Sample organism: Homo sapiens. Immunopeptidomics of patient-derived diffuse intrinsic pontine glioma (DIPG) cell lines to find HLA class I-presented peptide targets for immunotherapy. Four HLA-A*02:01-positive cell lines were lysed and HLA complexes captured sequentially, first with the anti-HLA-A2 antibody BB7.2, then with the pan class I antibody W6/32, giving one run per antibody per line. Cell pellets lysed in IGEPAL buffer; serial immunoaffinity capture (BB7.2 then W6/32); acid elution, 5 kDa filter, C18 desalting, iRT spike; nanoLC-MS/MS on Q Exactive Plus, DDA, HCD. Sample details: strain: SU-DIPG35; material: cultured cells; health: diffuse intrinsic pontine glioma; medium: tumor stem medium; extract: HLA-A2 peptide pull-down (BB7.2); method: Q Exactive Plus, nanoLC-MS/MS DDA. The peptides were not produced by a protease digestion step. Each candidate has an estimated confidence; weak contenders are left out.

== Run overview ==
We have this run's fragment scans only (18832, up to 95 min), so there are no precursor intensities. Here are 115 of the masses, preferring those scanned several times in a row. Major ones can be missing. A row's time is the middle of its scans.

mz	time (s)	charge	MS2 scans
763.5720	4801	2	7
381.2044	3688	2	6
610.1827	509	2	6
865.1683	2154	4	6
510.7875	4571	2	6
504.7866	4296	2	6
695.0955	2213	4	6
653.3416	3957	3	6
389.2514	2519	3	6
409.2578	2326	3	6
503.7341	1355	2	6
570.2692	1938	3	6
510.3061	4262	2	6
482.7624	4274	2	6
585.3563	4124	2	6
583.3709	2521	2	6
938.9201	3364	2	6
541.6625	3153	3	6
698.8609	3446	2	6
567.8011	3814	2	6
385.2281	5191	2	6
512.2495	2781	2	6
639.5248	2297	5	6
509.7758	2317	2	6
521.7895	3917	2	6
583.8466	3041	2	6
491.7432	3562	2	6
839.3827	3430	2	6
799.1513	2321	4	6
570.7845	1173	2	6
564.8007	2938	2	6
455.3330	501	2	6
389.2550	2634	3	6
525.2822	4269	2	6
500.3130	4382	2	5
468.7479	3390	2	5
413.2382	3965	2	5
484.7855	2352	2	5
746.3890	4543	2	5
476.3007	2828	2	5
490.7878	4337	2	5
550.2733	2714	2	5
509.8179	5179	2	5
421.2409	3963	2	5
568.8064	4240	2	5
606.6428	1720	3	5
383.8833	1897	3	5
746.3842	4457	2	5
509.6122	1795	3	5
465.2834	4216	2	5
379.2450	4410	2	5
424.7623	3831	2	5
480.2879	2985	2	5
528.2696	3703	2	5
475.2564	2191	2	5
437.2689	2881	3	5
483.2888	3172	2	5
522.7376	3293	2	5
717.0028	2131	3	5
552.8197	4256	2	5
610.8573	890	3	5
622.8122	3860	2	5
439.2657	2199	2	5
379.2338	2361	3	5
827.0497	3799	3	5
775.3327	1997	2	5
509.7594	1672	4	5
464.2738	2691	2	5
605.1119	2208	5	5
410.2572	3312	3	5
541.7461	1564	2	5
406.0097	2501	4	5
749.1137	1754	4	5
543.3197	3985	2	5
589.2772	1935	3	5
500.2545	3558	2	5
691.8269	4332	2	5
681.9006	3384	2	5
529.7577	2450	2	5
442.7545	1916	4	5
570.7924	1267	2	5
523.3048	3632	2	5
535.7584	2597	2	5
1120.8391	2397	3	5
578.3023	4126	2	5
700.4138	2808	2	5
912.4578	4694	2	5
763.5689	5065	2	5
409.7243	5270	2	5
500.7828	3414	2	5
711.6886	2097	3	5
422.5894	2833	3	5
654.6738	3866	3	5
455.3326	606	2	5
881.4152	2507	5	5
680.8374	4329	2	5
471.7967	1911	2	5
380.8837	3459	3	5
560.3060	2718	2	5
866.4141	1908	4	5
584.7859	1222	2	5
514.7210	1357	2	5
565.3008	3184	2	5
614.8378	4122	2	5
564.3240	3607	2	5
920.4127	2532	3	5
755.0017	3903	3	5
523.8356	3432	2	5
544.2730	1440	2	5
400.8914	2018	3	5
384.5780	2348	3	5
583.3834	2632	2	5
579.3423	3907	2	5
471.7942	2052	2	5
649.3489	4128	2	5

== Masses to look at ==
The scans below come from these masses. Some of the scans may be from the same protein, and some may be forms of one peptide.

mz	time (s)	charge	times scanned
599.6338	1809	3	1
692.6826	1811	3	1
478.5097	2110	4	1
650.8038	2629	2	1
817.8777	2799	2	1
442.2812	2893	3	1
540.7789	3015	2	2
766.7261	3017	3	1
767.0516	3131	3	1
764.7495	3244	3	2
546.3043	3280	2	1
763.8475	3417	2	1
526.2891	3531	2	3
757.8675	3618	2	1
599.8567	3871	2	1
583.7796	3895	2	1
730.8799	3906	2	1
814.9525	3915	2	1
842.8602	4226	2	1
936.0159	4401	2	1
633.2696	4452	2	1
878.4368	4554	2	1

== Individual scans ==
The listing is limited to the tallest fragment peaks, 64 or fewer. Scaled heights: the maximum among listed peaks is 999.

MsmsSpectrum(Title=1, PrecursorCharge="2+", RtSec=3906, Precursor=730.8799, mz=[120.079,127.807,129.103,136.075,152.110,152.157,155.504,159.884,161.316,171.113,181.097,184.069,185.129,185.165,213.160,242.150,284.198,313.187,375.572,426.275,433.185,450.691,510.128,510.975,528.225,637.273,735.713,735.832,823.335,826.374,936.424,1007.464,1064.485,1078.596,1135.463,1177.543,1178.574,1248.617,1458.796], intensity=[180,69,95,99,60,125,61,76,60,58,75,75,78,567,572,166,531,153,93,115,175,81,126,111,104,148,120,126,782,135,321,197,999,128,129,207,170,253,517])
Sequence: LVALGAIGEGFHNY
ID confidence: 0.99
Assigned peaks:
mz,ion
433.185,y(3)+
637.273,y(5)+
823.335,y(7)+
936.424,y(8)+
1007.464,y(9)+
1064.485,y(10)+
1248.617,y(12)+
213.160,b(2)+
284.198,b(3)+
185.165,a(2)+
171.113,int(VA)
185.129,int(AL)
242.150,int(ALG)
313.187,int(ALGA)
120.079,imm(F)
136.075,imm(Y)

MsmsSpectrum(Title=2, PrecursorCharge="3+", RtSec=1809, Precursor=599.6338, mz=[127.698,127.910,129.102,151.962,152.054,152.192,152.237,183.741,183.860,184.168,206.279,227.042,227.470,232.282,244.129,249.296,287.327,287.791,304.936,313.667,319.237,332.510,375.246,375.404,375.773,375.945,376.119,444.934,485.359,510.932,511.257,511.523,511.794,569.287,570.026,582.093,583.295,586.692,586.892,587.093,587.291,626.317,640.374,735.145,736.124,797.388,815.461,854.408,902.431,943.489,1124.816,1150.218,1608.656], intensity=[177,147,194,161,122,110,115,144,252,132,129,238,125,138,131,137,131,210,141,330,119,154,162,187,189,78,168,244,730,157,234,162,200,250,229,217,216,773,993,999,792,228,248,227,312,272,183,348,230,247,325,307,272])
Sequence: IRAGLESSEGGGGPERPGA
ID confidence: 0.90
Assigned peaks:
mz,ion
244.129,y(3)+
626.317,y(6)+
313.667,y(6)++
797.388,y(9)+
854.408,y(10)+
640.374,b(6)+
943.489,b(9)+
511.257,y(5)-H2O+

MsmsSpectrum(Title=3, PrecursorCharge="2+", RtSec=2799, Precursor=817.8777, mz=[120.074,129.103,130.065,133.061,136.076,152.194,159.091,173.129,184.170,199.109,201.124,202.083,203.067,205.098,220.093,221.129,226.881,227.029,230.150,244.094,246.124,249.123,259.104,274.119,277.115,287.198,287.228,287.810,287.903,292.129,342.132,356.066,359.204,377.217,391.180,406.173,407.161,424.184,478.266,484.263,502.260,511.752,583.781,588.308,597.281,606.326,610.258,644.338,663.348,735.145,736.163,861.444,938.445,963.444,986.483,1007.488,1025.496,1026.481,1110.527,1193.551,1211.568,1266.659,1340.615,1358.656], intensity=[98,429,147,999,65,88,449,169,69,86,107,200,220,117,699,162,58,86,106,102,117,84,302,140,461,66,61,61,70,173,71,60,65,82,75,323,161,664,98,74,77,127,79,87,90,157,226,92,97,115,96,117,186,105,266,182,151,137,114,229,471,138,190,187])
Sequence: FTKTQGSSTSWFGSN
ID confidence: 0.99
Assigned peaks:
mz,ion
133.061,y(1)+
220.093,y(2)+
277.115,y(3)+
424.184,y(4)+
610.258,y(5)+
249.123,b(2)+
377.217,b(3)+
478.266,b(4)+
606.326,b(5)+
663.348,b(6)+
1025.496,b(10)+
1211.568,b(11)+
202.083,y(2)-H2O+
203.067,y(2)-NH3+
259.104,y(3)-H2O+
406.173,y(4)-H2O+
407.161,y(4)-NH3+
359.204,b(3)-H2O+
588.308,b(5)-H2O+
1007.488,b(10)-H2O+
1193.551,b(11)-H2O+
597.281,b(11)-H2O++
1340.615,b(12)-H2O+
221.129,a(2)+
205.098,int(FG)
230.150,int(TK)
246.124,int(SW-CO)
274.119,int(SW)
292.129,int(FGS)
391.180,int(WFG)
159.091,imm(W)

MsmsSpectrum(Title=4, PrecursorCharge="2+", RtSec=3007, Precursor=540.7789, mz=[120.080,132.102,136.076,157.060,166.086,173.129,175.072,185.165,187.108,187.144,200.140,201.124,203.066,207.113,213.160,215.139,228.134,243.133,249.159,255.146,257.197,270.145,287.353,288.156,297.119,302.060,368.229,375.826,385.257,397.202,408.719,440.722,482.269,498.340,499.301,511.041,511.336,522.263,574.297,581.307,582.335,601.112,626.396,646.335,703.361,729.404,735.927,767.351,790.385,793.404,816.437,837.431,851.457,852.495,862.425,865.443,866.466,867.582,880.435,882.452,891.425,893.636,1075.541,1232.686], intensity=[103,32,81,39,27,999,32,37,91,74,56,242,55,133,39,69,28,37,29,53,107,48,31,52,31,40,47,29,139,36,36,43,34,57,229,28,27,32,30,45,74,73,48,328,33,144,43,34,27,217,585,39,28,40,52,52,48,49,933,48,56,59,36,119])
Sequence: SLSFM[Oxidation]NPRL
ID confidence: 0.99
Assigned peaks:
mz,ion
132.102,y(1)+
385.257,y(3)+
499.301,y(4)+
646.335,y(5)+
793.404,y(6)+
397.202,y(6)++
880.435,y(7)+
440.722,y(7)++
201.124,b(2)+
288.156,b(3)+
368.229,y(3)-NH3+
482.269,y(4)-NH3+
582.335,y(5)-CH4SO+
729.404,y(6)-CH4SO+
816.437,y(7)-CH4SO+
862.425,y(7)-H2O+
270.145,b(3)-H2O+
173.129,a(2)+
120.080,imm(F)

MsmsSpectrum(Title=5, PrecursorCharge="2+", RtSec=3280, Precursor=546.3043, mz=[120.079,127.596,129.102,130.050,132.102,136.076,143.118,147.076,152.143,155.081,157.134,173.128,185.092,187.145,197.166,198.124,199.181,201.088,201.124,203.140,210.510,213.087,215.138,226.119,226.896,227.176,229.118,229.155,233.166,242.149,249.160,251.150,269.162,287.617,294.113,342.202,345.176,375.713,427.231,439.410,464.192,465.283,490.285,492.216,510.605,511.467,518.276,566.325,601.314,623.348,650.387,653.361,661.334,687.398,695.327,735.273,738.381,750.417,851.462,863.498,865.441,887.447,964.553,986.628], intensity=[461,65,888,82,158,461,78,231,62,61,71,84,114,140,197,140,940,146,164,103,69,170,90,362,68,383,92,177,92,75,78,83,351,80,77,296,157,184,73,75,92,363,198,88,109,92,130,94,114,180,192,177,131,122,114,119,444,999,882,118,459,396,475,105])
Sequence: LLDPSTPVHI
ID confidence: 0.99
Assigned peaks:
mz,ion
132.102,y(1)+
269.162,y(2)+
465.283,y(4)+
566.325,y(5)+
653.361,y(6)+
750.417,y(7)+
375.713,y(7)++
865.441,y(8)+
227.176,b(2)+
342.202,b(3)+
251.150,y(2)-H2O+
199.181,a(2)+

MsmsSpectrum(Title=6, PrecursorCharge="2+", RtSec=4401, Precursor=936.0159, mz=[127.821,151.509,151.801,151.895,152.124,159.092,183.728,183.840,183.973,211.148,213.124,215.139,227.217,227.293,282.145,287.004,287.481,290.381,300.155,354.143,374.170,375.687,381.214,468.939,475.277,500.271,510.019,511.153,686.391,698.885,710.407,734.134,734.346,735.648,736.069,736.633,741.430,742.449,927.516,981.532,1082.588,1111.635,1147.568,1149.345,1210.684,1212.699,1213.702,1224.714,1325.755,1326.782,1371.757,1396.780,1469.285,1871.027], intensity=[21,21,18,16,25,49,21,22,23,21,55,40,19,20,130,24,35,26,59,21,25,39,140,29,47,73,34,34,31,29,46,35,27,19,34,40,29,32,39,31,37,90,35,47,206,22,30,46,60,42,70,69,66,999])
Sequence: [Acetyl]-AVSVTPIRDTKWLTLE
ID confidence: 0.99
Assigned peaks:
mz,ion
475.277,y(4)+
1371.757,y(11)+
686.391,y(11)++
213.124,b(2)+
300.155,b(3)+
500.271,b(5)+
710.407,b(7)+
981.532,b(9)+
1082.588,b(10)+
1210.684,b(11)+
1396.780,b(12)+
698.885,b(12)++
282.145,b(3)-H2O+
381.214,b(4)-H2O+
927.516,parent-NH3++
1871.027,parent+
159.092,imm(W)

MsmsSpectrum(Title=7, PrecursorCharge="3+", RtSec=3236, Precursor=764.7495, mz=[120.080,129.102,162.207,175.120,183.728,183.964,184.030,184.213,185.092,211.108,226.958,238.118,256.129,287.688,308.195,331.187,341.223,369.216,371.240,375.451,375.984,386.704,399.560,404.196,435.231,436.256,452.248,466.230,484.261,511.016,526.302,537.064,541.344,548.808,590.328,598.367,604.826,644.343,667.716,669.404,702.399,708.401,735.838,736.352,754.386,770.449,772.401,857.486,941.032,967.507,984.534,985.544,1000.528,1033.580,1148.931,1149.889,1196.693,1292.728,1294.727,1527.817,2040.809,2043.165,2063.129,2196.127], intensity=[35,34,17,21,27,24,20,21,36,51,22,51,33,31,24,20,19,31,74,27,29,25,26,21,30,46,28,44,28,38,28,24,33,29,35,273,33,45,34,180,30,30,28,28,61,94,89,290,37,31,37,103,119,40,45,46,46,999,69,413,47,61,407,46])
Sequence: [Acetyl]-SVPSALM[Oxidation]KQPPIQSTAGAVPVR
ID confidence: 0.90
Assigned peaks:
mz,ion
175.120,y(1)+
371.240,y(3)+
541.344,y(5)+
598.367,y(6)+
669.404,y(7)+
770.449,y(8)+
857.486,y(9)+
985.544,y(10)+
1292.728,y(13)+
1000.528,b(9)+
211.108,b(2)-H2O+
466.230,b(5)-H2O+
185.092,int(PS)
238.118,int(PSA-H2O)
256.129,int(PSA)
308.195,int(PPI)
369.216,int(PSAL)
404.196,int(M[Oxidation]KQ)
436.256,int(QPPI)
644.343,int(PSALM[Oxidation]K)

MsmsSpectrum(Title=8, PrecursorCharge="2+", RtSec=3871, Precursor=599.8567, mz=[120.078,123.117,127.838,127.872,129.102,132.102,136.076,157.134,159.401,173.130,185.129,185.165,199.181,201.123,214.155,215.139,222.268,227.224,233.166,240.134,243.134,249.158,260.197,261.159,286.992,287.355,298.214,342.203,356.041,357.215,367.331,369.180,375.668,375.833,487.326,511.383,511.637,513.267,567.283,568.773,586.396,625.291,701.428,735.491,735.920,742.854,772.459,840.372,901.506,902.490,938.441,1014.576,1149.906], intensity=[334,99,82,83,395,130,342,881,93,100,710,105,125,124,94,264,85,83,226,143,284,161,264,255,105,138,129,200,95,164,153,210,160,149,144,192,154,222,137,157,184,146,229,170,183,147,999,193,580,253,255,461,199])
Sequence: ALLEADVNIKL
ID confidence: 0.99
Assigned peaks:
mz,ion
132.102,y(1)+
260.197,y(2)+
487.326,y(4)+
586.396,y(5)+
701.428,y(6)+
772.459,y(7)+
901.506,y(8)+
1014.576,y(9)+
185.129,b(2)+
298.214,b(3)+
342.203,y(6)-H2O++
157.134,a(2)+
215.139,int(LE-CO)
243.134,int(LE)

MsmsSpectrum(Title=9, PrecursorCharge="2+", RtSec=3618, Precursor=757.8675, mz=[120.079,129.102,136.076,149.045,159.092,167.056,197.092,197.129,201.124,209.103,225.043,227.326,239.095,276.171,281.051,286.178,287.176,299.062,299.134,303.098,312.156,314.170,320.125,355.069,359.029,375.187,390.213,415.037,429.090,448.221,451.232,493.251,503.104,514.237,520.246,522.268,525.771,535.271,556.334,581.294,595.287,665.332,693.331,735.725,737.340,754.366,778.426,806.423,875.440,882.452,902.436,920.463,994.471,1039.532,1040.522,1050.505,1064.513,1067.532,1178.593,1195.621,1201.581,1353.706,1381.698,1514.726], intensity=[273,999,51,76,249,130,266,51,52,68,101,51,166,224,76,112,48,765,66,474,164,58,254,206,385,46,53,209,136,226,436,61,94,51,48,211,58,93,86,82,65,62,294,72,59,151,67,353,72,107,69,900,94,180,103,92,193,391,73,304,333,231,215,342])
Sequence: [Acetyl]-TAVHAGNINFKWD
ID confidence: 0.99
Assigned peaks:
mz,ion
320.125,y(2)+
448.221,y(3)+
595.287,y(4)+
1064.513,y(9)+
1201.581,y(10)+
314.170,b(3)+
451.232,b(4)+
522.268,b(5)+
693.331,b(7)+
806.423,b(8)+
920.463,b(9)+
1067.532,b(10)+
1195.621,b(11)+
1381.698,b(12)+
197.092,b(2)-H2O+
902.436,b(9)-H2O+
1050.505,b(10)-NH3+
1178.593,b(11)-NH3+
286.178,a(3)+
778.426,a(8)+
1039.532,a(10)+
1353.706,a(12)+
209.103,int(HA)
276.171,int(FK)
390.213,int(NFK)
120.079,imm(F)
159.092,imm(W)

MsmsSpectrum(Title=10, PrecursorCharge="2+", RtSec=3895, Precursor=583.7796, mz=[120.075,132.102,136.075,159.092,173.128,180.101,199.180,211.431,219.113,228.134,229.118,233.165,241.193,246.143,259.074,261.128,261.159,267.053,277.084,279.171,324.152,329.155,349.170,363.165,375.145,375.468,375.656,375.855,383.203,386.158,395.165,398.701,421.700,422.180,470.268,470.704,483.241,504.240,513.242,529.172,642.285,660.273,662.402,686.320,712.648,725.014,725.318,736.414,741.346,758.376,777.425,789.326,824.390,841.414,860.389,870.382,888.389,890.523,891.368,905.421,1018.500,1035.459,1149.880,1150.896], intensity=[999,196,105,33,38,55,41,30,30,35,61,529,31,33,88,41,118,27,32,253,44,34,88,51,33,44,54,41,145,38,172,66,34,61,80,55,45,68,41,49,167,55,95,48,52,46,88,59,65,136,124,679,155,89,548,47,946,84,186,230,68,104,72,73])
Sequence: FLDHEM[Oxidation]VFL
ID confidence: 0.99
Assigned peaks:
mz,ion
132.102,y(1)+
279.171,y(2)+
261.159,b(2)+
513.242,b(4)+
642.285,b(5)+
789.326,b(6)+
395.165,b(6)++
888.389,b(7)+
1035.459,b(8)+
386.158,b(6)-H2O++
824.390,b(7)-CH4SO+
870.382,b(7)-H2O+
233.165,a(2)+
529.172,int(DHEM[Oxidation])

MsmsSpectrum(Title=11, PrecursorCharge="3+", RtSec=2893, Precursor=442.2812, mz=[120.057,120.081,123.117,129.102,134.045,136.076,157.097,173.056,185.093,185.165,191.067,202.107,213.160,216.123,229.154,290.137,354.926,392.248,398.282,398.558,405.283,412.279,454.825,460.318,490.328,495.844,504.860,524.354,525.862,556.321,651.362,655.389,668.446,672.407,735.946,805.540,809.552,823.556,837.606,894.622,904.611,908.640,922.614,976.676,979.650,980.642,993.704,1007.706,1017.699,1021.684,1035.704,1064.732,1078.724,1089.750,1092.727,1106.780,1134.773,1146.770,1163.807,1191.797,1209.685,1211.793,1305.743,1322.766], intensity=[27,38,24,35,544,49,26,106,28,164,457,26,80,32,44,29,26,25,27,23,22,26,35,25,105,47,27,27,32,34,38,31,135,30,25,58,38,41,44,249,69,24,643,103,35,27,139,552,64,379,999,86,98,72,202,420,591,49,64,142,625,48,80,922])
Sequence: [Acetyl]-AAIRKKLVIVGD
ID confidence: 0.99
Assigned peaks:
mz,ion
134.045,y(1)+
191.067,y(2)+
290.137,y(3)+
1211.793,y(11)+
185.093,b(2)+
823.556,b(7)+
412.279,b(7)++
922.614,b(8)+
1035.704,b(9)+
1134.773,b(10)+
1191.797,b(11)+
173.056,y(2)-H2O+
805.540,b(7)-H2O+
904.611,b(8)-H2O+
1017.699,b(9)-H2O+
157.097,a(2)+
894.622,a(8)+
1007.706,a(9)+
1106.780,a(10)+
1163.807,a(11)+
185.165,int(LV-CO)
213.160,int(LV)

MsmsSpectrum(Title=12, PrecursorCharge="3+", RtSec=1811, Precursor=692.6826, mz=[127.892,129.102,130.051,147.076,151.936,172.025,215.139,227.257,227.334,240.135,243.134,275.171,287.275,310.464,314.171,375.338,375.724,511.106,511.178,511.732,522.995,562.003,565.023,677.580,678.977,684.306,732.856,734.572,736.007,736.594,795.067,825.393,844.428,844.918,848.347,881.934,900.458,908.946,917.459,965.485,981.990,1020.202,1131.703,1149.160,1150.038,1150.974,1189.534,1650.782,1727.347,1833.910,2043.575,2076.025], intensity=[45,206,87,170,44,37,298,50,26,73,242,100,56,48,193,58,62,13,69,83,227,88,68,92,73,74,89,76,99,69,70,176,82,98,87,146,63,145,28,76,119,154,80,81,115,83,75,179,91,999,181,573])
Sequence: LEALSVKEETKEDAEEKQ
ID confidence: 0.90
Assigned peaks:
mz,ion
147.076,y(1)+
275.171,y(2)+
848.347,y(7)+
825.393,y(14)++
881.934,y(15)++
1833.910,y(16)+
917.459,y(16)++
981.990,y(17)++
243.134,b(2)+
314.171,b(3)+
965.485,b(17)++
130.051,y(1)-NH3+
1189.534,y(10)-NH3+
908.946,y(16)-NH3++
215.139,a(2)+
2076.025,parent+

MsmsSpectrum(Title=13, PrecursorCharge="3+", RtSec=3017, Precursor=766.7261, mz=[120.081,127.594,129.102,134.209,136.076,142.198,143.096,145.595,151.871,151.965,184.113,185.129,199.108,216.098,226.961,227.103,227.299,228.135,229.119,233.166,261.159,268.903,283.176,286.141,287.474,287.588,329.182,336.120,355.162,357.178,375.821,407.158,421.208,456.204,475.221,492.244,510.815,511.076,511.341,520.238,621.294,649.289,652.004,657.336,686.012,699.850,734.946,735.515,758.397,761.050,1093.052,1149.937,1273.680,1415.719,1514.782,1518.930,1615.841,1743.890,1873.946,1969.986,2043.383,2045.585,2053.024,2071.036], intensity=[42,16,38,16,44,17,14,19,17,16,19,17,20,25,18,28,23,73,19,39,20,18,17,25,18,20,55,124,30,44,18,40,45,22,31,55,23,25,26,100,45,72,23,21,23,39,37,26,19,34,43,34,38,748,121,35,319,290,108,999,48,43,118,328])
Sequence: INTPEQTVPYGLSNYRGSFR-[Amidated]
ID confidence: 0.90
Assigned peaks:
mz,ion
1415.719,y(12)+
1514.782,y(13)+
1615.841,y(14)+
1743.890,y(15)+
1969.986,y(17)+
657.336,y(17)+++
2071.036,y(18)+
1093.052,y(19)++
228.135,b(2)+
329.182,b(3)+
699.850,y(12)-NH3++
2053.024,y(18)-H2O+
761.050,parent-NH3+++
199.108,int(TP)
216.098,int(NT)
227.103,int(PE)
355.162,int(PEQ)
421.208,int(YGLS)
120.081,imm(F)
136.076,imm(Y)

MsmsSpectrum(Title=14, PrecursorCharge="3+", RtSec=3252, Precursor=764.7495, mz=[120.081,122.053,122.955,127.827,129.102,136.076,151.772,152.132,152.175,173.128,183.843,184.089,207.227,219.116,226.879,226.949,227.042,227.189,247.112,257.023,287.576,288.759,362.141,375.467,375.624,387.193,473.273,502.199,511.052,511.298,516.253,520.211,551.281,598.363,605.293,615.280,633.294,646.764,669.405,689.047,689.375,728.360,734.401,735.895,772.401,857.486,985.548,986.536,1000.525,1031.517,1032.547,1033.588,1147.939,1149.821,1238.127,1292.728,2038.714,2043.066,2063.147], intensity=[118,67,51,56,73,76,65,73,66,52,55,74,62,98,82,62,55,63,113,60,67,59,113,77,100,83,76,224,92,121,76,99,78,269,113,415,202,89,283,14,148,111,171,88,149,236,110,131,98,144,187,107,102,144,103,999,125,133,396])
Same precursor as scan 7 and at about the same time. Shared peaks include that scan's b(9)+, y(6)+, y(7)+, y(9)+, y(10)+ and y(13)+.
Sequence: [Acetyl]-SVPSALM[Oxidation]KQPPIQSTAGAVPVR
ID confidence: 0.90
Assigned peaks:
mz,ion
598.363,y(6)+
669.405,y(7)+
857.486,y(9)+
985.548,y(10)+
1292.728,y(13)+
1032.547,y(20)++
1000.525,b(9)+
516.253,int(PSALM[Oxidation])

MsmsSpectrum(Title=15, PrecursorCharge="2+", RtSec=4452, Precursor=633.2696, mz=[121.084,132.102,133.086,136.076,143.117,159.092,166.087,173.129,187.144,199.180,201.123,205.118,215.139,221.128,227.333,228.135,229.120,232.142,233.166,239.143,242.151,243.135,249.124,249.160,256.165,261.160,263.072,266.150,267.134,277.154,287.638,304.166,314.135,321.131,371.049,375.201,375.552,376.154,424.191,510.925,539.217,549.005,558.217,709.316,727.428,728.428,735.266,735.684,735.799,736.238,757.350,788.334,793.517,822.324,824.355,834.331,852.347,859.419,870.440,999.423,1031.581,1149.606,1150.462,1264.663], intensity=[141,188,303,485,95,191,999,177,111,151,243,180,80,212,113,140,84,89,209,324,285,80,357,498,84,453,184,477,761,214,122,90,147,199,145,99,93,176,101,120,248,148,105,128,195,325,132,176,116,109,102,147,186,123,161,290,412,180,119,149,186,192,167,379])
Sequence: YLM[Oxidation]DPDTFTF
ID confidence: 0.99
Assigned peaks:
mz,ion
166.087,y(1)+
267.134,y(2)+
277.154,b(2)+
424.191,b(3)+
539.217,b(4)+
852.347,b(7)+
999.423,b(8)+
249.124,y(2)-H2O+
709.316,y(6)-H2O+
824.355,y(7)-H2O+
834.331,b(7)-H2O+
249.160,a(2)+
314.135,int(PDT)
376.154,int(LM[Oxidation]D)
136.076,imm(Y)

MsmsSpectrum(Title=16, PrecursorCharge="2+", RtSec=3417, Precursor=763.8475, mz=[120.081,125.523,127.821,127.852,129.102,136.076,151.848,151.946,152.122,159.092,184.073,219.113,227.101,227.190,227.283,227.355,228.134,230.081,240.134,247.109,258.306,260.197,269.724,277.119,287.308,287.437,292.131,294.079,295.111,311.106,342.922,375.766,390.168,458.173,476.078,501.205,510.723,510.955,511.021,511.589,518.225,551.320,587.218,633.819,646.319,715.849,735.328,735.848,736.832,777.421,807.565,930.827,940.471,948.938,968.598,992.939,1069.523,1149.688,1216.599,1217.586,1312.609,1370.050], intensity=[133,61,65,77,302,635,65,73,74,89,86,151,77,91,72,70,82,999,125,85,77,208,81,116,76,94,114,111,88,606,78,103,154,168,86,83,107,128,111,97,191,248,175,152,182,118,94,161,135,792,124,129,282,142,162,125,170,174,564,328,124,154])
Sequence: YM[Oxidation]FEYPEYQKI
ID confidence: 0.99
Assigned peaks:
mz,ion
260.197,y(2)+
551.320,y(4)+
777.421,y(6)+
940.471,y(7)+
1069.523,y(8)+
1216.599,y(9)+
311.106,b(2)+
458.173,b(3)+
587.218,b(4)+
247.109,b(2)-CH4SO+
390.168,int(EYP)
518.225,int(PEYQ)
646.319,int(PEYQK)
120.081,imm(F)
136.076,imm(Y)

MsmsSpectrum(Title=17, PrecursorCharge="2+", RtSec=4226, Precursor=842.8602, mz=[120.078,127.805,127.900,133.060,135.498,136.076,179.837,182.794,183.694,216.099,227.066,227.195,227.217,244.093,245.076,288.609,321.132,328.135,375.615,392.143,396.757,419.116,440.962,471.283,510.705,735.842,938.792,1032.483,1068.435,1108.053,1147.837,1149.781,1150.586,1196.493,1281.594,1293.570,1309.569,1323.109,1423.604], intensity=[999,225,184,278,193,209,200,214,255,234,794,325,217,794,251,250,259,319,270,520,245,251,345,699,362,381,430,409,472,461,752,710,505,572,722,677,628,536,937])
Sequence: [Acetyl]-SDFDEFERQLNEN
ID confidence: 0.99
Assigned peaks:
mz,ion
133.060,y(1)+
1293.570,y(10)+
245.076,b(2)+
392.143,b(3)+
1068.435,b(8)+
1196.493,b(9)+
1309.569,b(10)+
1423.604,b(11)+
244.093,y(2)-H2O+
1032.483,y(8)-NH3+
227.066,b(2)-H2O+
120.078,imm(F)

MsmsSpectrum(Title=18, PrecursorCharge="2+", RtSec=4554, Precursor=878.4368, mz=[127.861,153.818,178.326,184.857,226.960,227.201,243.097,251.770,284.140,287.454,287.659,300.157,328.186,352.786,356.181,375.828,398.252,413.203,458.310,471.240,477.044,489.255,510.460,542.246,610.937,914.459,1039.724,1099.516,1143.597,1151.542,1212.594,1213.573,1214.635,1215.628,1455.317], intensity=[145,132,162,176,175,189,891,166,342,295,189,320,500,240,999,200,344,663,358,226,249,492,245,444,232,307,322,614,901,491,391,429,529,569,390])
Sequence: [Acetyl]-AELGEADEAELQRLVA
ID confidence: 0.90
Assigned peaks:
mz,ion
458.310,y(4)+
1143.597,y(10)+
1214.635,y(11)+
243.097,b(2)+
356.181,b(3)+
413.203,b(4)+
542.246,b(5)+
328.186,a(3)+
300.157,int(ELG)
398.252,int(LQR)
1215.628,y(11)+ 13C

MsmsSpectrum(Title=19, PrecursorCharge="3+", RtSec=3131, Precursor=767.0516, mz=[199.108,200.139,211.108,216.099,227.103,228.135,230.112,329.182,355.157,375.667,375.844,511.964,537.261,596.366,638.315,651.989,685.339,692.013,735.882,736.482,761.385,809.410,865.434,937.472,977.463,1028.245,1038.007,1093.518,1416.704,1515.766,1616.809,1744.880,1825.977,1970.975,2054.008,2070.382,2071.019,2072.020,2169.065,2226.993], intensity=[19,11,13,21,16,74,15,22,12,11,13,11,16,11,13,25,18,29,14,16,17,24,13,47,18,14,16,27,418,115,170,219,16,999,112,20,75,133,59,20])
Relative to scan 13, this peptide measures about 0.98 Da heavier. The peaks in common include that scan's b(2)+ and b(3)+. Moved by the same mass: that scan's y(12)+ to 1416.704, y(13)+ to 1515.766, y(14)+ to 1616.809, y(15)+ to 1744.880, y(17)+ to 1970.975.
Sequence: INTPEQTVPYGLSNYRGSFR
ID confidence: 0.90
Assigned peaks:
mz,ion
1416.704,y(12)+
1515.766,y(13)+
1616.809,y(14)+
1744.880,y(15)+
937.472,y(16)++
1970.975,y(17)+
2072.020,y(18)+
228.135,b(2)+
329.182,b(3)+
2054.008,y(18)-H2O+
2169.065,y(19)-NH3+
211.108,b(2)-NH3+
537.261,b(5)-H2O+
865.434,b(8)-H2O+
200.139,a(2)+
761.385,parent-NH3+++
199.108,int(TP)
216.099,int(NT)
227.103,int(PE)
230.112,int(QT)

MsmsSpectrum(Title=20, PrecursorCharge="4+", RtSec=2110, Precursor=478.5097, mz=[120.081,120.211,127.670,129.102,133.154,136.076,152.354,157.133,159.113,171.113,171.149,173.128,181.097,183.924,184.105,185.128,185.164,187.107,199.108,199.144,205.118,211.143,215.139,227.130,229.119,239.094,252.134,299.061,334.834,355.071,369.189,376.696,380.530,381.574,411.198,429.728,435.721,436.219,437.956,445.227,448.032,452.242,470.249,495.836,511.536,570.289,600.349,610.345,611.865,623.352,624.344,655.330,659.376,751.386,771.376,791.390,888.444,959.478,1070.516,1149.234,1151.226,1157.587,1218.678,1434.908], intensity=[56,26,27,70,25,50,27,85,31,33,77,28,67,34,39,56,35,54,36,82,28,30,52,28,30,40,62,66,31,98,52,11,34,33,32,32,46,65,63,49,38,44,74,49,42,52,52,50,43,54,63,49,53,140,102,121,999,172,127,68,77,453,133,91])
Sequence: VVLNGGTIPTAPPSHTGRH
ID confidence: 0.90
Assigned peaks:
mz,ion
470.249,y(4)+
791.390,y(7)+
888.444,y(8)+
959.478,y(9)+
1157.587,y(11)+
199.144,b(2)+
452.242,y(4)-H2O+
435.721,y(8)-H2O++
436.219,y(8)-NH3++
570.289,y(11)-H2O++
623.352,b(7)-H2O+
624.344,b(7)-NH3+
171.149,a(2)+
171.113,int(PT-CO)
181.097,int(PT-H2O)
199.108,int(PT)
211.143,int(IP)
215.139,int(TI)

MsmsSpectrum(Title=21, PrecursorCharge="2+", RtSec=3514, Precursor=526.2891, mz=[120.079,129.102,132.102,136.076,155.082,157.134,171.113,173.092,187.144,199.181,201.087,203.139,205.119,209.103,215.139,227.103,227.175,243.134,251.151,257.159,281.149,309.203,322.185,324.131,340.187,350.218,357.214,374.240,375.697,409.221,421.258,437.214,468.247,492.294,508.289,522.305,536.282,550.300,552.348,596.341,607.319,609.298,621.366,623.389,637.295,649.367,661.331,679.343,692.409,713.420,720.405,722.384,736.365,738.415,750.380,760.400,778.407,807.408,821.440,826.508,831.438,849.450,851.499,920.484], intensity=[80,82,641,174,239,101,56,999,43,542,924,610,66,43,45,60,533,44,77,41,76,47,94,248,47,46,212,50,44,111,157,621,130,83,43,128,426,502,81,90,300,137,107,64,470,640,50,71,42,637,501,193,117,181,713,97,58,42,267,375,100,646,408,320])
Sequence: AEIDAHLVAL
ID confidence: 0.99
Assigned peaks:
mz,ion
132.102,y(1)+
203.139,y(2)+
552.348,y(5)+
623.389,y(6)+
738.415,y(7)+
851.499,y(8)+
201.087,b(2)+
637.295,b(6)+
750.380,b(7)+
375.697,b(7)++
849.450,b(8)+
920.484,b(9)+
720.405,y(7)-H2O+
831.438,b(8)-H2O+
173.092,a(2)+
609.298,a(6)+
722.384,a(7)+
171.113,int(VA)
209.103,int(AH)
215.139,int(EI-CO)
243.134,int(EI)
251.151,int(HL)
322.185,int(AHL)
324.131,int(DAH)
350.218,int(HLV)
421.258,int(AHLV)
437.214,int(IDAH)

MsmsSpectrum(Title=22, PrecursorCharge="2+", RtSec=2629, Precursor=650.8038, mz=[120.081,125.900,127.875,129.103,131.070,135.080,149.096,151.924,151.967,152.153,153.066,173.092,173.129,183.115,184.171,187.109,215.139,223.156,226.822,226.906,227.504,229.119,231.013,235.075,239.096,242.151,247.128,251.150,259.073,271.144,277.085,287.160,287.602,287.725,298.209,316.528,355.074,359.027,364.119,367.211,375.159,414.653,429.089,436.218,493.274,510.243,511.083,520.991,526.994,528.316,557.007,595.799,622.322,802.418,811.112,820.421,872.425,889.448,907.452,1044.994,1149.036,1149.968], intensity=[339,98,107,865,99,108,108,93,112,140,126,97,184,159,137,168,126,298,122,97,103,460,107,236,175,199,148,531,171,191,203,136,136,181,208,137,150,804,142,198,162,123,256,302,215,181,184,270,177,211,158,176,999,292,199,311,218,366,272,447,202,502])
Sequence: HLLEEPTSM[Oxidation]EV
ID confidence: 0.99
Assigned peaks:
mz,ion
247.128,y(2)+
251.150,b(2)+
493.274,b(4)+
622.322,b(5)+
820.421,b(7)+
907.452,b(8)+
229.119,y(2)-H2O+
889.448,b(8)-H2O+
223.156,a(2)+
364.119,int(SM[Oxidation]E)

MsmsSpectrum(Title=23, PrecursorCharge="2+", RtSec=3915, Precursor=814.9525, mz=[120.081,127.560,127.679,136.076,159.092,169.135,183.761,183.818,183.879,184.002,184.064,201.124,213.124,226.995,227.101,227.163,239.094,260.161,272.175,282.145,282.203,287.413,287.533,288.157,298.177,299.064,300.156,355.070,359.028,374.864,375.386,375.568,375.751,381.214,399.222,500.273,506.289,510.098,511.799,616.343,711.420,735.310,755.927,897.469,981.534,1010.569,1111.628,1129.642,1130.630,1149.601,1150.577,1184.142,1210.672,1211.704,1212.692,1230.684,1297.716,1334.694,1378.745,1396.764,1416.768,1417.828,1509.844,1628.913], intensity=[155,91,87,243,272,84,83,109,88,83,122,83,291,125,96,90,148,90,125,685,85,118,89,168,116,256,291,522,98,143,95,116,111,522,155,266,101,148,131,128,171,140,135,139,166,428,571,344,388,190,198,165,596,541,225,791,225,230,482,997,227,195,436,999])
Relative to scan 6, this peptide measures about 242.13 Da lighter. The peaks in common include scan 6's b(2)+, b(3)+, b(5)+, b(9)+, b(11)+ and b(12)+. Moved by the same mass: that scan's y(11)+ to 1129.642 (y(9)+ here).
Sequence: [Acetyl]-AVSVTPIRDTKWLT
ID confidence: 0.99
Assigned peaks:
mz,ion
1129.642,y(9)+
1230.684,y(10)+
1416.768,y(12)+
213.124,b(2)+
300.156,b(3)+
399.222,b(4)+
500.273,b(5)+
981.534,b(9)+
1210.672,b(11)+
1396.764,b(12)+
1509.844,b(13)+
1111.628,y(9)-H2O+
1212.692,y(10)-H2O+
282.145,b(3)-H2O+
381.214,b(4)-H2O+
1378.745,b(12)-H2O+
201.124,int(VT)
288.157,int(SVT)
298.177,int(VTP)
711.420,int(PIRDTK)
159.092,imm(W)

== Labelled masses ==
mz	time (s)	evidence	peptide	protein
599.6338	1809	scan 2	IRAGLESSEGGGGPERPGA	SCD5
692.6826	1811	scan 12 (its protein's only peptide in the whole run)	LEALSVKEETKEDAEEKQ	RANBP1 (rests on one peptide)
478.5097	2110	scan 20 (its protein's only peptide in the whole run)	VVLNGGTIPTAPPSHTGRH	GPRC5B (rests on one peptide)
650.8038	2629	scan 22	HLLEEPTSM[Oxidation]EV	PDE4DIP
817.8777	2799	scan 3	FTKTQGSSTSWFGSN	ARHGAP12
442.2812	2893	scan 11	[Acetyl]-AAIRKKLVIVGD	RHOA (or a close relative)
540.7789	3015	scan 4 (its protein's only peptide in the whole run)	SLSFM[Oxidation]NPRL	AP3M1 (rests on one peptide)
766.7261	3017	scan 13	INTPEQTVPYGLSNYRGSFR-[Amidated]	EDN3
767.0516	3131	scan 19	INTPEQTVPYGLSNYRGSFR	EDN3
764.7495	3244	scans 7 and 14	[Acetyl]-SVPSALM[Oxidation]KQPPIQSTAGAVPVR	MFAP1
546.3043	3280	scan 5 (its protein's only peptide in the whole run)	LLDPSTPVHI	DCAF16 (rests on one peptide)
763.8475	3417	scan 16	YM[Oxidation]FEYPEYQKI	PGAP1
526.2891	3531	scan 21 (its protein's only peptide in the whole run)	AEIDAHLVAL	PSMA6 (rests on one peptide)
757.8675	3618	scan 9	[Acetyl]-TAVHAGNINFKWD	CTNNA1
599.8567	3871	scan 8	ALLEADVNIKL	SRP54
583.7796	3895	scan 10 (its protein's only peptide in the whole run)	FLDHEM[Oxidation]VFL	MED18 (rests on one peptide)
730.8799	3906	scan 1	LVALGAIGEGFHNY	SCD5
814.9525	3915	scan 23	[Acetyl]-AVSVTPIRDTKWLT	MBNL1
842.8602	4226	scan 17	[Acetyl]-SDFDEFERQLNEN	U2AF2
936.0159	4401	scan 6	[Acetyl]-AVSVTPIRDTKWLTLE	MBNL1
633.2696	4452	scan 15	YLM[Oxidation]DPDTFTF	APOBEC3B
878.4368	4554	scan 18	[Acetyl]-AELGEADEAELQRLVA	TIMM8B

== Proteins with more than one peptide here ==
- Scans 1 and 2: 2 peptides of Stearoyl-CoA desaturase 5 (SCD5, Q86SK9). These scans cover residues 20-38 and 261-274 of its 330 residues.
- Scans 6 and 23: 2 peptides of Muscleblind-like protein 1 (MBNL1, Q9NR56). These scans cover residues 2-17 of its 388 residues.